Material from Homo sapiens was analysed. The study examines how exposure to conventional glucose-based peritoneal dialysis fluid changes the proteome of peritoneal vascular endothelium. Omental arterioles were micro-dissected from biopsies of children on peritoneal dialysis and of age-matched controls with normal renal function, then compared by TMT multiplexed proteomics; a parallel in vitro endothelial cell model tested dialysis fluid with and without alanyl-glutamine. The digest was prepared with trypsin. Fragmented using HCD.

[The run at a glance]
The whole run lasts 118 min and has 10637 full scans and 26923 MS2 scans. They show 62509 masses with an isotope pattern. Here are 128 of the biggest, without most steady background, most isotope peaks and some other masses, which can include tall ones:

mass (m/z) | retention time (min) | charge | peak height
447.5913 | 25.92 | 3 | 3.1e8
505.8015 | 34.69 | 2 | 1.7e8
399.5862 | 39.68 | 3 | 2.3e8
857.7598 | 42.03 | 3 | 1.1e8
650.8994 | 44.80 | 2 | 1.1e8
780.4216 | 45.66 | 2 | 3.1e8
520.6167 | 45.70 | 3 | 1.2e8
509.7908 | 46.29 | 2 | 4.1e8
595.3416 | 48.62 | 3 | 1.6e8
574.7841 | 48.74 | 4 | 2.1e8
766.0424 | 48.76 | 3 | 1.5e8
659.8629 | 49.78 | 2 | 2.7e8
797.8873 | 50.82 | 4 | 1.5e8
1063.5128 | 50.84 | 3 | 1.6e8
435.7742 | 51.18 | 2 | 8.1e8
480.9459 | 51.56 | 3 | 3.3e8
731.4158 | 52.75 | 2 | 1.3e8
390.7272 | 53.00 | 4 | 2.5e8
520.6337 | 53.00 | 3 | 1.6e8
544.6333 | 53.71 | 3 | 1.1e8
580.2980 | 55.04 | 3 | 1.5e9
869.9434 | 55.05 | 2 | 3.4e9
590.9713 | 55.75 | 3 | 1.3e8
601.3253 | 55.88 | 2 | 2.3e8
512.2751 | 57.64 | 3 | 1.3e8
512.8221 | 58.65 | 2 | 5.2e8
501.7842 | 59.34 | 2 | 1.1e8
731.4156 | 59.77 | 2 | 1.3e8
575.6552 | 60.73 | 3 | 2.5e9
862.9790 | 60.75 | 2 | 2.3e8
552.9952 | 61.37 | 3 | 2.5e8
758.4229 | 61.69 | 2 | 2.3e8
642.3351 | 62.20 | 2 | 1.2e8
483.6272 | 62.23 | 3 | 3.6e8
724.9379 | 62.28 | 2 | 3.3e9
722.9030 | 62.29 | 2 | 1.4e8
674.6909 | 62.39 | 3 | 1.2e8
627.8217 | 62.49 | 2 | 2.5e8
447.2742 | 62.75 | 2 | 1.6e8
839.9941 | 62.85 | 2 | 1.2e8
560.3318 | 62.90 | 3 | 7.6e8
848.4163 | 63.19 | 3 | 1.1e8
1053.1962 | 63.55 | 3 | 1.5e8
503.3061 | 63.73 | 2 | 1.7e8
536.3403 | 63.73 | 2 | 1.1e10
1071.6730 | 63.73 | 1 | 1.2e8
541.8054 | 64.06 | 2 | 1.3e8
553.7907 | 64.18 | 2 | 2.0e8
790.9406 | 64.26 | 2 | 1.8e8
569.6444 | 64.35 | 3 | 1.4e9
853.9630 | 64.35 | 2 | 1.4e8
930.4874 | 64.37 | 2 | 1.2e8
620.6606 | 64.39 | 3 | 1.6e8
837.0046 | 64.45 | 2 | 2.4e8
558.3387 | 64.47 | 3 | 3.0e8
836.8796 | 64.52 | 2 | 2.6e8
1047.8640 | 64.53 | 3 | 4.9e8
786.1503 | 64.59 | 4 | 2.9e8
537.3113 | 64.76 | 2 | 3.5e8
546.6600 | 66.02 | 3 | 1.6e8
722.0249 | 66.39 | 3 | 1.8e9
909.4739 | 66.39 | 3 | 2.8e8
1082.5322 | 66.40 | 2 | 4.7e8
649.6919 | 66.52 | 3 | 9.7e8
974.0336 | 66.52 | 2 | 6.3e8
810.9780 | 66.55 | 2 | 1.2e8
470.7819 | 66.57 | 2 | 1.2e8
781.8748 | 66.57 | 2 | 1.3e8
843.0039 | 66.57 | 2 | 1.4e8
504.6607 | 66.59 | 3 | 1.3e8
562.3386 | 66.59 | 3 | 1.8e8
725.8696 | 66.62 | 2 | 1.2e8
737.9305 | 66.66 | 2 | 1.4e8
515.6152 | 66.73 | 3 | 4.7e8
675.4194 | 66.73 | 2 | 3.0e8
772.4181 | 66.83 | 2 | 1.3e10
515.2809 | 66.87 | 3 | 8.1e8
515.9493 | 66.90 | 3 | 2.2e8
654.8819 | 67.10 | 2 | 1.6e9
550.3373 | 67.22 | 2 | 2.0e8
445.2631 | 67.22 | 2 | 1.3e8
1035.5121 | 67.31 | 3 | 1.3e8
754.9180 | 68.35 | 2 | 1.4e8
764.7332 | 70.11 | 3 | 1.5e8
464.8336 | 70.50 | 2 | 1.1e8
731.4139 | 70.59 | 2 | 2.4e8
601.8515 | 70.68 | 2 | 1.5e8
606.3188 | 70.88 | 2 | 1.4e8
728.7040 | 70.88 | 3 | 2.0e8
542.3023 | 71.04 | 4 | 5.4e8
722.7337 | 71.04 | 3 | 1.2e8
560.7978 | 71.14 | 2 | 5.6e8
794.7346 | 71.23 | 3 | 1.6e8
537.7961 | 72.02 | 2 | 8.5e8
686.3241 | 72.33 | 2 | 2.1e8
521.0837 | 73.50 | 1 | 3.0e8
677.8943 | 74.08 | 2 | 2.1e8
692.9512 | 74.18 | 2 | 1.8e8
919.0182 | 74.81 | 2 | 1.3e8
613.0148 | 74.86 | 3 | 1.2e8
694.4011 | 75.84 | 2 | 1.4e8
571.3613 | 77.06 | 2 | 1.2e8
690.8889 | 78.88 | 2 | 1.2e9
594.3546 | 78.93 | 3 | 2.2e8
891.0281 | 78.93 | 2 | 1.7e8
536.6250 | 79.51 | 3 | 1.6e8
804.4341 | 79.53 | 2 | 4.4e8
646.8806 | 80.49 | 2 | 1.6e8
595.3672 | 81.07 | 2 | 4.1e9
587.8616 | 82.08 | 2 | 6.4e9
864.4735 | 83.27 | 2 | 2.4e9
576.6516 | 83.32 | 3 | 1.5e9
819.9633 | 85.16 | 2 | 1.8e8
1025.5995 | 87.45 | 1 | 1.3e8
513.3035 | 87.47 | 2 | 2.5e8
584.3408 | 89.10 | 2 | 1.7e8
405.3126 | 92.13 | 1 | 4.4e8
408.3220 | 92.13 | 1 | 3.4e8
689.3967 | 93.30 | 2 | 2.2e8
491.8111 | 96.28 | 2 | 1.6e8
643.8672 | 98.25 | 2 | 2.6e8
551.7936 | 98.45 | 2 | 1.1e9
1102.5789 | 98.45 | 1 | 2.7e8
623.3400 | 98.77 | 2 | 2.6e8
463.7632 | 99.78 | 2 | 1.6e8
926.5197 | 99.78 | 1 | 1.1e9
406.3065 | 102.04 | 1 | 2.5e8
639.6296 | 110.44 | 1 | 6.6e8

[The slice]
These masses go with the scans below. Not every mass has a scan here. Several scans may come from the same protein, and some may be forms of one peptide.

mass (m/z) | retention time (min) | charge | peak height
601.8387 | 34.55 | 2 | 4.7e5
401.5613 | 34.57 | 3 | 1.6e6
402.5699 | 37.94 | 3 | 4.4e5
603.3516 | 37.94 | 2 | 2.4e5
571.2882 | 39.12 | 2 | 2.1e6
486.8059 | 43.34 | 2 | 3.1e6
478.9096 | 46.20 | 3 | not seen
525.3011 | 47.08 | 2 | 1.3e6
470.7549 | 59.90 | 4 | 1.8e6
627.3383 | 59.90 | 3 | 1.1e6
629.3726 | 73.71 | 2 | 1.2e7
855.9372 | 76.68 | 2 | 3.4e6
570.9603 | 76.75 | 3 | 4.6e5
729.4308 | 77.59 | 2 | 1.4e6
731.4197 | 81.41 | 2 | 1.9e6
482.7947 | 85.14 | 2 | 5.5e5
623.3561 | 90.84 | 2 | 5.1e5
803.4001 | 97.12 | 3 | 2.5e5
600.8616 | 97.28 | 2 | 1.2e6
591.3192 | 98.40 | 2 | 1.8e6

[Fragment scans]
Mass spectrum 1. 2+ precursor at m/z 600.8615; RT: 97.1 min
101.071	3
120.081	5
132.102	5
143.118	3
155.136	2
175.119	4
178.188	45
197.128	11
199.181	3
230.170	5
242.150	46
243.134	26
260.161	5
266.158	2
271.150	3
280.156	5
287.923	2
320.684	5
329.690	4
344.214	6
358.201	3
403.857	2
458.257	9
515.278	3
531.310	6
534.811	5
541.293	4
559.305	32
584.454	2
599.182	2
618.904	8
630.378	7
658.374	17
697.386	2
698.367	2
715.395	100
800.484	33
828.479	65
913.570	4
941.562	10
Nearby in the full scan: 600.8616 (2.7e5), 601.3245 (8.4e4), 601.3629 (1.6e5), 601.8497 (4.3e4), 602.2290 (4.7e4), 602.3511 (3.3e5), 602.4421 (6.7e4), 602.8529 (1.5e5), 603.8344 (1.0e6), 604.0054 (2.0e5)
Labelled peaks:
101.07 → immonium Q
132.10 → y_1
230.17 → whole tag
242.15 → y_2-H2O
243.13 → y_2-NH3
260.16 → y_2
344.21 → b_1
458.26 → b_2
531.31 → a_3
541.29 → b_3-H2O
559.31 → b_3
630.38 → a_4
658.37 → b_4
697.39 → b_5-H2O
698.37 → b_5-NH3
715.40 → b_5
800.48 → a_6
828.48 → b_6
913.57 → a_7
941.56 → b_7
Best match: [+229.1629]-NNTVGLIQL
Chance of being right: 99%
Other possibilities: none
Protein: Enoyl-CoA hydratase, mitochondrial (ECHS1, P30084)

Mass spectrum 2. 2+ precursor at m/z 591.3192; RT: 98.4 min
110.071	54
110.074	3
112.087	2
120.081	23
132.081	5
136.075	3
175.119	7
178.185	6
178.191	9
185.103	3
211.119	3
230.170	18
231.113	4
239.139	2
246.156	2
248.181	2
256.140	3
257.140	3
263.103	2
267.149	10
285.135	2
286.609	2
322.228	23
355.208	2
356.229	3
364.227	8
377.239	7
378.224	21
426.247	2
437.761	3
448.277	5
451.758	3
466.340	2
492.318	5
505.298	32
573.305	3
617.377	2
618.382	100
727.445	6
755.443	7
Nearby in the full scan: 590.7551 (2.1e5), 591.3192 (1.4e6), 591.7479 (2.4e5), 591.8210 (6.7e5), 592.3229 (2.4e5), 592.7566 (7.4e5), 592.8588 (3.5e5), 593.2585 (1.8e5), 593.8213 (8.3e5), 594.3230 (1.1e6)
Labelled peaks:
110.07 → immonium H
120.08 → immonium F
230.17 → whole tag
257.14 → HF-CO internal
263.10 → y_2-NH3
285.14 → HF internal
377.24 → b_1
378.22 → b_5++
448.28 → b_2
451.76 → b_6++
505.30 → b_3
618.38 → b_4
727.45 → a_5
755.44 → b_5
Best match: [+229.1629]-FAGLHFFN
Chance of being right: 95%
Other possibilities: none
Protein: Hydroxyacyl-coenzyme A dehydrogenase, mitochondrial (HADH, Q16836)

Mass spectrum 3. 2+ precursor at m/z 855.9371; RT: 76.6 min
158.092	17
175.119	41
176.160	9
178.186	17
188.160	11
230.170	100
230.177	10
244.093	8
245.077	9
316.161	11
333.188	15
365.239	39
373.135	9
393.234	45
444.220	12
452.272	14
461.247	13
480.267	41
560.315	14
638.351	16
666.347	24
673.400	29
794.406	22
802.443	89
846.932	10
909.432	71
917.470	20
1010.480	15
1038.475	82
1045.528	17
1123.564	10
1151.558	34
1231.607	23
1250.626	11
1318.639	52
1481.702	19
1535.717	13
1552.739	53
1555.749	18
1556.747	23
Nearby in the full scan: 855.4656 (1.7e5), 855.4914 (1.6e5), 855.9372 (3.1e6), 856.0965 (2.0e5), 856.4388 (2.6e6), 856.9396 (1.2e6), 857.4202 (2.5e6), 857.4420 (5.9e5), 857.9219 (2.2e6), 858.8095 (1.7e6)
Labelled peaks:
158.09 → y_1-NH3
175.12 → y_1
230.17 → whole tag
244.09 → QD internal
245.08 → DE internal
316.16 → y_3-NH3
333.19 → y_3
365.24 → a_1
373.14 → QDE internal
393.23 → b_1
444.22 → y_4-NH3
452.27 → a_2
461.25 → y_4
480.27 → b_2
560.32 → y_5
638.35 → a_3
666.35 → b_3
673.40 → y_6
794.41 → b_4
802.44 → y_7
846.93 → precursor-H2O++
909.43 → b_5
917.47 → y_8
1010.48 → a_6
1038.48 → b_6
1045.53 → y_9
1123.56 → a_7
1151.56 → b_7
1231.61 → y_10
1250.63 → b_8
1318.64 → y_11
Best match: [+229.1629]-YSWQDEIVQGTR
Chance of being right: 99%
Other possibilities: none
Protein: Synemin (SYNM, O15061)

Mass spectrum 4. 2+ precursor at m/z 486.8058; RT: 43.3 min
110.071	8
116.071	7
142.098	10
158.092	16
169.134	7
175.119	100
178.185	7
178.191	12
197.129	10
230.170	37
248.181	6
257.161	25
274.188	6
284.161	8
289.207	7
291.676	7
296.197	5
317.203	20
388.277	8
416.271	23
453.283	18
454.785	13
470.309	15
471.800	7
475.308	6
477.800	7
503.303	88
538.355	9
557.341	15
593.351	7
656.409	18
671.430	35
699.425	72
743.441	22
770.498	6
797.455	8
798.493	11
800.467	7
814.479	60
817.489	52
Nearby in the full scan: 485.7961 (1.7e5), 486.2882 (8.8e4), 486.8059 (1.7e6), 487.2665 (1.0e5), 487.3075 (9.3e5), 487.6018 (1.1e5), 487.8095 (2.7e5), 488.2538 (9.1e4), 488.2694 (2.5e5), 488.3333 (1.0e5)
Labelled peaks:
158.09 → y_1-NH3
169.13 → PV-CO internal
175.12 → y_1
197.13 → PV internal
230.17 → whole tag
257.16 → y_2-NH3
274.19 → y_2
284.16 → VSP internal
289.21 → a_1
296.20 → PVV internal
317.20 → b_1
388.28 → a_2
416.27 → b_2
453.28 → y_4-NH3
470.31 → y_4
475.31 → a_3
477.80 → precursor-H2O++
503.30 → b_3
557.34 → y_5
656.41 → y_6
671.43 → a_5
699.43 → b_5
770.50 → a_6
798.49 → b_6
Best match: [+229.1629]-SVSPVVR
Chance of being right: 95%
Other possibilities: none
Protein: Elongation factor 2 (EEF2, P13639)

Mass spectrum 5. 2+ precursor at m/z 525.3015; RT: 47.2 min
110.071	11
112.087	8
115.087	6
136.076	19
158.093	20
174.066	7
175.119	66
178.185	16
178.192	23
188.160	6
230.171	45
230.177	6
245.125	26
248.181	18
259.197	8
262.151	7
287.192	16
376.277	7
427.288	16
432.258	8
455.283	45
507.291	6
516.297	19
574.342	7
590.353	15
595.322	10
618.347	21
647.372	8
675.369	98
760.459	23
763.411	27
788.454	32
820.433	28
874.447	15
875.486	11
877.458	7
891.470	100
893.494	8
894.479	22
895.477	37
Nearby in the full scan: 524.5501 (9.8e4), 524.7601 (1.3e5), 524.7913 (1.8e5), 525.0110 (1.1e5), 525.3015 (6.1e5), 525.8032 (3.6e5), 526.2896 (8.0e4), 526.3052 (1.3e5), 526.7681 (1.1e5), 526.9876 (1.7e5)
Labelled peaks:
112.09 → immonium R-NH3
136.08 → immonium Y
158.09 → y_1-NH3
175.12 → y_1
230.17 → whole tag
245.13 → y_2-NH3
259.20 → a_1
262.15 → y_2
287.19 → b_1
427.29 → a_3
432.26 → y_4
455.28 → b_3
516.30 → precursor-H2O++
590.35 → a_4
595.32 → y_5
618.35 → b_4
647.37 → a_5
675.37 → b_5
760.46 → a_6
763.41 → y_7
788.45 → b_6
875.49 → b_7
Best match: [+229.1629]-GPAYGLSR
Chance of being right: 98%
Other possibilities: none
Protein: Transgelin-2 (TAGLN2, P37802)

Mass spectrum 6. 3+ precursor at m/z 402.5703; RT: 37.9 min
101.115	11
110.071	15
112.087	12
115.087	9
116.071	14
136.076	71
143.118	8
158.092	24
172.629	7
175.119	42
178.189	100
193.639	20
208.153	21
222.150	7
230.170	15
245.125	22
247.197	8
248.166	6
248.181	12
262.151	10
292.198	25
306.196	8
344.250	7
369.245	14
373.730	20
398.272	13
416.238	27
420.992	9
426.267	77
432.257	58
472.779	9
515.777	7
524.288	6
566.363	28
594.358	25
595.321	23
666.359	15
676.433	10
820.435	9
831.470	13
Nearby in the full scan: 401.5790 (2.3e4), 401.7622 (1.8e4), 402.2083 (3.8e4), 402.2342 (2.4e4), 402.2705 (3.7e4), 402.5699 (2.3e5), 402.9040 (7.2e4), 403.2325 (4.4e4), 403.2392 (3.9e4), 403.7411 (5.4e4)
Against scan 5, this peptide measures about 156.10 Da heavier. Recurring here: that scan's y_1, y_2, y_4 and y_5. Moved by the same mass: scan 5's b_5 to 831.47 (b_6 here).
Labelled peaks:
112.09 → immonium R-NH3
136.08 → immonium Y
158.09 → y_1-NH3
175.12 → y_1
193.64 → b_1++
222.15 → b_2++
230.17 → whole tag
245.13 → y_2-NH3
262.15 → y_2
306.20 → b_4++
416.24 → b_6++
426.27 → b_2-NH3
432.26 → y_4
472.78 → b_7++
594.36 → b_4-NH3
595.32 → y_5
666.36 → y_6
820.44 → y_8
831.47 → b_6
Best match: [+229.1629]-RGPAYGLSR
Chance of being right: 99%
Other possibilities: none
Protein: Transgelin-2 (TAGLN2, P37802)

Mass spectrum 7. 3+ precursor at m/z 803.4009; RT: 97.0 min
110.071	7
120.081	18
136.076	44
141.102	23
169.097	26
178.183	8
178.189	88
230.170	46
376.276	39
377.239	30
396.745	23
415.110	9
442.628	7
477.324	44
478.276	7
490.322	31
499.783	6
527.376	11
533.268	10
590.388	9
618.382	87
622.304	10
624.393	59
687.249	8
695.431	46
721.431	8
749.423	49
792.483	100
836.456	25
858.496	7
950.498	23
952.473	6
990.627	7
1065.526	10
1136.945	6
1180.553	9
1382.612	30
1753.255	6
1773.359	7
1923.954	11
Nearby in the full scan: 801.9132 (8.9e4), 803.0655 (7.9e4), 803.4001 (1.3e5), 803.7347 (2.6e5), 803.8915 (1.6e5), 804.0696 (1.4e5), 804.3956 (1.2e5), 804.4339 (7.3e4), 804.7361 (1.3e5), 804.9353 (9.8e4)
Labelled peaks:
120.08 → immonium F
136.08 → immonium Y
141.10 → PA-CO internal
169.10 → PA internal
230.17 → whole tag
376.28 → y_1
377.24 → b_1
396.75 → y_5++
477.32 → y_2
478.28 → y_6++
490.32 → b_2
590.39 → a_3
618.38 → b_3
624.39 → y_3
695.43 → y_4
721.43 → a_4
749.42 → b_4
792.48 → y_5
836.46 → b_5
950.50 → b_6
1065.53 → b_7
1180.55 → b_8
1382.61 → b_10
Best match: [+229.1629]-FLQMSNDDSDAYPAFTK[+229.1629]
Chance of being right: 99%
Other possibilities: none
Protein: 2-oxoglutarate dehydrogenase-like, mitochondrial (OGDHL, Q9ULD0)

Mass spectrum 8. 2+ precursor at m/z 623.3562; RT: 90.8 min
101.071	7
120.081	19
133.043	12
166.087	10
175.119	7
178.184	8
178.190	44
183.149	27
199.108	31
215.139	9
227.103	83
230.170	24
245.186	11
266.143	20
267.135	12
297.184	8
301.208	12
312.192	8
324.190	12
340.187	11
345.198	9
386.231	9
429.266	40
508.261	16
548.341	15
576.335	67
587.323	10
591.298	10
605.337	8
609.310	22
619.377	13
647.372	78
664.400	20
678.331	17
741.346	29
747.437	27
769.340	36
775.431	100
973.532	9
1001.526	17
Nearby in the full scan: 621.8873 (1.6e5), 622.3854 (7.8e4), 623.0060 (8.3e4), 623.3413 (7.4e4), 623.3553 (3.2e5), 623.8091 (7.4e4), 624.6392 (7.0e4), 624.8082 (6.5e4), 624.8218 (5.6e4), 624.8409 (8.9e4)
Labelled peaks:
101.07 → immonium Q
120.08 → immonium F
230.17 → whole tag
245.19 → y_2
301.21 → b_1
340.19 → PEI internal
429.27 → b_2
548.34 → a_3
576.34 → b_3
619.38 → a_4
647.37 → b_4
747.44 → a_5
775.43 → b_5
973.53 → a_7
1001.53 → b_7
Best match: [+229.1629]-AQFAQPEIL
Chance of being right: 99%
Other possibilities: none
Protein: Enoyl-CoA hydratase, mitochondrial (ECHS1, P30084)

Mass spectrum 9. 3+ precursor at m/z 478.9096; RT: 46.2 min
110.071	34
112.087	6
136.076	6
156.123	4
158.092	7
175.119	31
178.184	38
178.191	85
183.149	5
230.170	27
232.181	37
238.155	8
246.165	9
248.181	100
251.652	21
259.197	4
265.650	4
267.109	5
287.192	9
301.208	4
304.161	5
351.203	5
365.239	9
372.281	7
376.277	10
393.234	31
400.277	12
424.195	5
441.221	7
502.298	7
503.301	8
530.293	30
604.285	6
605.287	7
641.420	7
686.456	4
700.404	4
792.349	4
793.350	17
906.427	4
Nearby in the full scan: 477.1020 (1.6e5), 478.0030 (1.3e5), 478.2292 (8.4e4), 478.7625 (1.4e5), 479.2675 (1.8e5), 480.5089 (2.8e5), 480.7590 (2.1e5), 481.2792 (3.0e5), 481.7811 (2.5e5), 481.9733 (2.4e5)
Labelled peaks:
110.07 → immonium H
112.09 → immonium R-NH3
136.08 → immonium Y
158.09 → y_1-NH3
175.12 → y_1
230.17 → whole tag
265.65 → b_2++
304.16 → y_2
365.24 → a_1
393.23 → b_1
424.20 → y_3-NH3
441.22 → y_3
502.30 → a_2
530.29 → b_2
604.29 → y_4
700.40 → b_4
792.35 → y_6
Best match: [+229.1629]-YHLGMYHER
Chance of being right: 99%
Other possibilities: none
Protein: 2-oxoglutarate dehydrogenase-like, mitochondrial (OGDHL, Q9ULD0)

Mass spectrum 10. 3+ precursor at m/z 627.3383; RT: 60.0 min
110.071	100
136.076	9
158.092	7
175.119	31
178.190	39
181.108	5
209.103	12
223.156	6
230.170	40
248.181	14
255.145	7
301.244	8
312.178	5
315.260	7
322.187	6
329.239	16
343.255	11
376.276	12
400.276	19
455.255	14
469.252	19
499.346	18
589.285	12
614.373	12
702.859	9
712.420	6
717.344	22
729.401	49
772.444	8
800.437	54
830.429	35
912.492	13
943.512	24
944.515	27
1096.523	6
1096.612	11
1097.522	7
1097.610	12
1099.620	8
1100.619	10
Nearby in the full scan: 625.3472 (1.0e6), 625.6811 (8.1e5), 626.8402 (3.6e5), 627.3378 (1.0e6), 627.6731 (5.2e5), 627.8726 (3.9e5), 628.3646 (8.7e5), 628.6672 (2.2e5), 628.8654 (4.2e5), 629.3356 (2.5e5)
Labelled peaks:
110.07 → immonium H
136.08 → immonium Y
158.09 → y_1-NH3
175.12 → y_1
181.11 → AH-CO internal
209.10 → AH internal
230.17 → whole tag
301.24 → a_1
312.18 → y_2
322.19 → AHL internal
329.24 → b_1
400.28 → b_2
469.25 → b_7++
499.35 → b_3
589.29 → y_4
614.37 → b_4
717.34 → y_5
729.40 → b_5
772.44 → a_6
800.44 → b_6
830.43 → y_6
943.51 → y_7
944.52 → y_7 M+1
Best match: [+229.1629]-VAVN[+0.9840]DAHLLQYNHR
Chance of being right: 99%
Other possibilities: none
Protein: Galectin-3 (LGALS3, P17931)

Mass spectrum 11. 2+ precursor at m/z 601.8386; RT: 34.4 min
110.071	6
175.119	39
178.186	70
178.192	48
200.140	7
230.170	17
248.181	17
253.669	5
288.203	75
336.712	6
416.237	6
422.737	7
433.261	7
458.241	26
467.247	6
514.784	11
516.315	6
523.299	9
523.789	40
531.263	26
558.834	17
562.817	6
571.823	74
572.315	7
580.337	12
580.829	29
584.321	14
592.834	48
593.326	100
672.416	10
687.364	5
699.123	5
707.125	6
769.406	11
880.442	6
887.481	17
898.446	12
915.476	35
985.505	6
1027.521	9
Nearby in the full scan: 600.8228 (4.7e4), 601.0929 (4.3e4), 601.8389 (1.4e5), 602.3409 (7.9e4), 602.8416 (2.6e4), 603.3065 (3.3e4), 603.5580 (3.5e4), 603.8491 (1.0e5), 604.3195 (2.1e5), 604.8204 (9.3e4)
Labelled peaks:
175.12 → y_1
230.17 → whole tag
288.20 → y_2
336.71 → y_5++
416.24 → b_2
422.74 → y_7++
458.24 → b_6++
514.78 → b_7++
516.32 → y_4
531.26 → b_3
592.83 → precursor-H2O++
593.33 → precursor-NH3++
672.42 → y_5
687.36 → b_4
769.41 → b_5-NH3
887.48 → a_6
898.45 → b_6-NH3
915.48 → b_6
Best match: [+229.1629]-EGDRVEIR
Chance of being right: 95%
Other possibilities: none
Protein: Cell surface glycoprotein MUC18 (MCAM, P43121)

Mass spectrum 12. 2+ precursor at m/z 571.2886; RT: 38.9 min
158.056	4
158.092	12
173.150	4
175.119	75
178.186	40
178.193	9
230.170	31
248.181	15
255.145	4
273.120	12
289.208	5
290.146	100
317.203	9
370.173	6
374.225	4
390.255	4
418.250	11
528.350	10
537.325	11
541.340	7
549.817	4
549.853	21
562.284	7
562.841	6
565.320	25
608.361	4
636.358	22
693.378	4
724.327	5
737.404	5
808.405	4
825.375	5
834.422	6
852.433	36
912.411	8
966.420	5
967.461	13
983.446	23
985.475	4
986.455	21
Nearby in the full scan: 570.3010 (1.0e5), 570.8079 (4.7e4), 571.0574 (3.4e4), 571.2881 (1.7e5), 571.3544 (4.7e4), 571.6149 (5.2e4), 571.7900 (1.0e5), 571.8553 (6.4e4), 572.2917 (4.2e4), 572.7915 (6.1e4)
Labelled peaks:
158.09 → y_1-NH3
175.12 → y_1
230.17 → whole tag
273.12 → y_2-NH3
289.21 → a_1
290.15 → y_2
317.20 → b_1
390.26 → a_2
418.25 → b_2
537.33 → a_3
562.28 → precursor-H2O++
565.32 → b_3
608.36 → a_4
636.36 → b_4
724.33 → y_6
737.40 → b_5
825.38 → y_7
834.42 → b_6-H2O
852.43 → b_6
967.46 → b_7
Best match: [+229.1629]-STFATDDR
Chance of being right: 99%
Other possibilities: none
Protein: Enoyl-CoA hydratase, mitochondrial (ECHS1, P30084)

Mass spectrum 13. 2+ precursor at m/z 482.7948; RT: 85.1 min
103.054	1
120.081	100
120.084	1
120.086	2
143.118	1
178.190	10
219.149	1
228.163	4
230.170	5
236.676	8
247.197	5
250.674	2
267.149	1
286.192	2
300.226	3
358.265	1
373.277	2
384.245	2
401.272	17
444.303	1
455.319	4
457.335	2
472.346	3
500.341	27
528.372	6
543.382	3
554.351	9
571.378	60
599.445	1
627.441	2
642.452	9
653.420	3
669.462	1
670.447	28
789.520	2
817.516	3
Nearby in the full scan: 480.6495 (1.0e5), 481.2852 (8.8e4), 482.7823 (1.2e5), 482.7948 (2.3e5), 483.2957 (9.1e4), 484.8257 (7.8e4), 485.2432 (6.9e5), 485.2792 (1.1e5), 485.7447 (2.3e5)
Labelled peaks: -
Best match: no reliable match

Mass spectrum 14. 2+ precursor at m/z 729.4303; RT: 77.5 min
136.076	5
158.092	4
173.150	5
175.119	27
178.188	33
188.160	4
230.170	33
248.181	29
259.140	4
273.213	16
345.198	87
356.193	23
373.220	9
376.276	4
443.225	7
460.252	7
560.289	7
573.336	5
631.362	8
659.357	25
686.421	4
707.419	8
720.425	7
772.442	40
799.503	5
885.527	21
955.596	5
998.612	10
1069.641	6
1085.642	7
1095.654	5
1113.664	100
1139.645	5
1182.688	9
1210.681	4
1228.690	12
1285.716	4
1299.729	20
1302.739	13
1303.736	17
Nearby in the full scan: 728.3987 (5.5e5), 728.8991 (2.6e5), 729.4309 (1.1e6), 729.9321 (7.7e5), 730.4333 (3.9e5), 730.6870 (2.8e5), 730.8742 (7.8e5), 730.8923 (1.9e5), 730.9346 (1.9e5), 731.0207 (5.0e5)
Labelled peaks: -
Best match: unknown

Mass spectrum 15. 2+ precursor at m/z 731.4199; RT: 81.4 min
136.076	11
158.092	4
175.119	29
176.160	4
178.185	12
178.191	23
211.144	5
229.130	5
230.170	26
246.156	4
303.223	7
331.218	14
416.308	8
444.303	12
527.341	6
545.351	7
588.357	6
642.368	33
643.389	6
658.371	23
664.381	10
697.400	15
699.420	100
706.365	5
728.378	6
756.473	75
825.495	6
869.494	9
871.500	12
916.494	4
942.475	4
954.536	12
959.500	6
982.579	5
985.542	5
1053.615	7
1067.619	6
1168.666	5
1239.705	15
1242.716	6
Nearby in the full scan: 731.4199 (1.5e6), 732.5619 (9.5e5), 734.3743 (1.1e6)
Labelled peaks:
158.09 → y_1-NH3
175.12 → y_1
229.13 → y_2-NH3
230.17 → whole tag
246.16 → y_2
303.22 → a_1
331.22 → b_1
416.31 → a_2
444.30 → b_2
527.34 → b_3-CH4SO
642.37 → b_4-CH4SO
643.39 → y_7
699.42 → precursor-CH4SO++
706.37 → b_4
756.47 → y_8
869.49 → b_7-CH4SO
871.50 → y_9
954.54 → y_10-CH4SO
982.58 → b_8-CH4SO
1053.62 → b_9-CH4SO
1067.62 → y_11-CH4SO
Best match: [+229.1629]-TLM[+15.9949]N[+0.9840]LGGLAVAR
Chance of being right: 99%
Other possibilities: none
Protein: Transgelin-2 (TAGLN2, P37802)

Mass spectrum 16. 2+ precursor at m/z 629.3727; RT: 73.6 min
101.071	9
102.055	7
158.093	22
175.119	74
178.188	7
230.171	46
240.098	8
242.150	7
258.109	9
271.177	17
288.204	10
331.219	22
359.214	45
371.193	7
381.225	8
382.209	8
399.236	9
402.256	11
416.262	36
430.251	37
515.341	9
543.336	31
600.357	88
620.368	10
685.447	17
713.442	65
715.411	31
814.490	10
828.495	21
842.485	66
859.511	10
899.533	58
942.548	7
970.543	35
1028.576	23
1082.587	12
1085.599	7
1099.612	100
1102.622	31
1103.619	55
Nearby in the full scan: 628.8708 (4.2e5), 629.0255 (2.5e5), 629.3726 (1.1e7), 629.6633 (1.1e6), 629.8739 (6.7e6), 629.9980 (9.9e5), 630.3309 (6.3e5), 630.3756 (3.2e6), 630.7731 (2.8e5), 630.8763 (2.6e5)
Labelled peaks:
101.07 → immonium Q
102.06 → immonium E
158.09 → y_1-NH3
175.12 → y_1
230.17 → whole tag
240.10 → EQ-H2O internal
242.15 → QL internal
258.11 → EQ internal
271.18 → y_2-NH3
288.20 → y_2
331.22 → a_1
359.21 → b_1
371.19 → LEQ internal
399.24 → y_3-NH3
402.26 → a_2
416.26 → y_3
430.25 → b_2
515.34 → a_3
543.34 → b_3
600.36 → b_4
620.37 → precursor-H2O++
685.45 → a_5
713.44 → b_5
715.41 → y_6
814.49 → a_6
828.50 → y_7
842.49 → b_6
899.53 → y_8
942.55 → a_7
970.54 → b_7
Best match: [+229.1629]-EALGLEQLR
Chance of being right: 99%
Other possibilities: none
Protein: Synemin (SYNM, O15061)

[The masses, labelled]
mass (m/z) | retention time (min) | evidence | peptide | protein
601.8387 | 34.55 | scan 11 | [+229.1629]-EGDRVEIR | MCAM
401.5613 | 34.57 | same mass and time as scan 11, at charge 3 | [+229.1629]-EGDRVEIR | MCAM
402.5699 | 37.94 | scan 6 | [+229.1629]-RGPAYGLSR | TAGLN2
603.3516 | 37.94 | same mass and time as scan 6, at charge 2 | [+229.1629]-RGPAYGLSR | TAGLN2
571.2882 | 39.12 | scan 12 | [+229.1629]-STFATDDR | ECHS1
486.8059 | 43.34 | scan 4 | [+229.1629]-SVSPVVR | EEF2
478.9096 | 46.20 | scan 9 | [+229.1629]-YHLGMYHER | OGDHL
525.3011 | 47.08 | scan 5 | [+229.1629]-GPAYGLSR | TAGLN2
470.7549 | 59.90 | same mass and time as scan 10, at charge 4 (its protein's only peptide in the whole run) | [+229.1629]-VAVN[+0.9840]DAHLLQYNHR | LGALS3 (rests on one peptide)
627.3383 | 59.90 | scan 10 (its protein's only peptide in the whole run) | [+229.1629]-VAVN[+0.9840]DAHLLQYNHR | LGALS3 (rests on one peptide)
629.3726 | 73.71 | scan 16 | [+229.1629]-EALGLEQLR | SYNM
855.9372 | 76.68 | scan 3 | [+229.1629]-YSWQDEIVQGTR | SYNM
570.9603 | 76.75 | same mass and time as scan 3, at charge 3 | [+229.1629]-YSWQDEIVQGTR | SYNM
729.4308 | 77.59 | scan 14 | unassigned | -
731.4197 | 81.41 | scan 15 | [+229.1629]-TLM[+15.9949]N[+0.9840]LGGLAVAR | TAGLN2
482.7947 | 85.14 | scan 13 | unassigned | -
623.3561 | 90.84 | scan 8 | [+229.1629]-AQFAQPEIL | ECHS1
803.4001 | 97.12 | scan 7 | [+229.1629]-FLQMSNDDSDAYPAFTK[+229.1629] | OGDHL
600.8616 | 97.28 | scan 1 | [+229.1629]-NNTVGLIQL | ECHS1
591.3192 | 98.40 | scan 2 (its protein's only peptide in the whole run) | [+229.1629]-FAGLHFFN | HADH (rests on one peptide)

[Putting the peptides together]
- Scans 1, 8 and 12: 3 peptides of Enoyl-CoA hydratase, mitochondrial (ECHS1, P30084). These scans cover residues 44-52, 158-166 and 265-272 of its 290 residues.
- Scans 3 and 16: 2 peptides of Synemin (SYNM, O15061). These scans cover residues 240-248 and 863-874 of its 1565 residues.
- Scans 5, 6 and 15: 3 peptides of Transgelin-2 (TAGLN2, P37802). These scans cover residues 4-12 and 128-139 of its 199 residues.
- Scans 7 and 9: 2 peptides of 2-oxoglutarate dehydrogenase-like, mitochondrial (OGDHL, Q9ULD0). These scans cover residues 336-344 and 785-801 of its 1010 residues.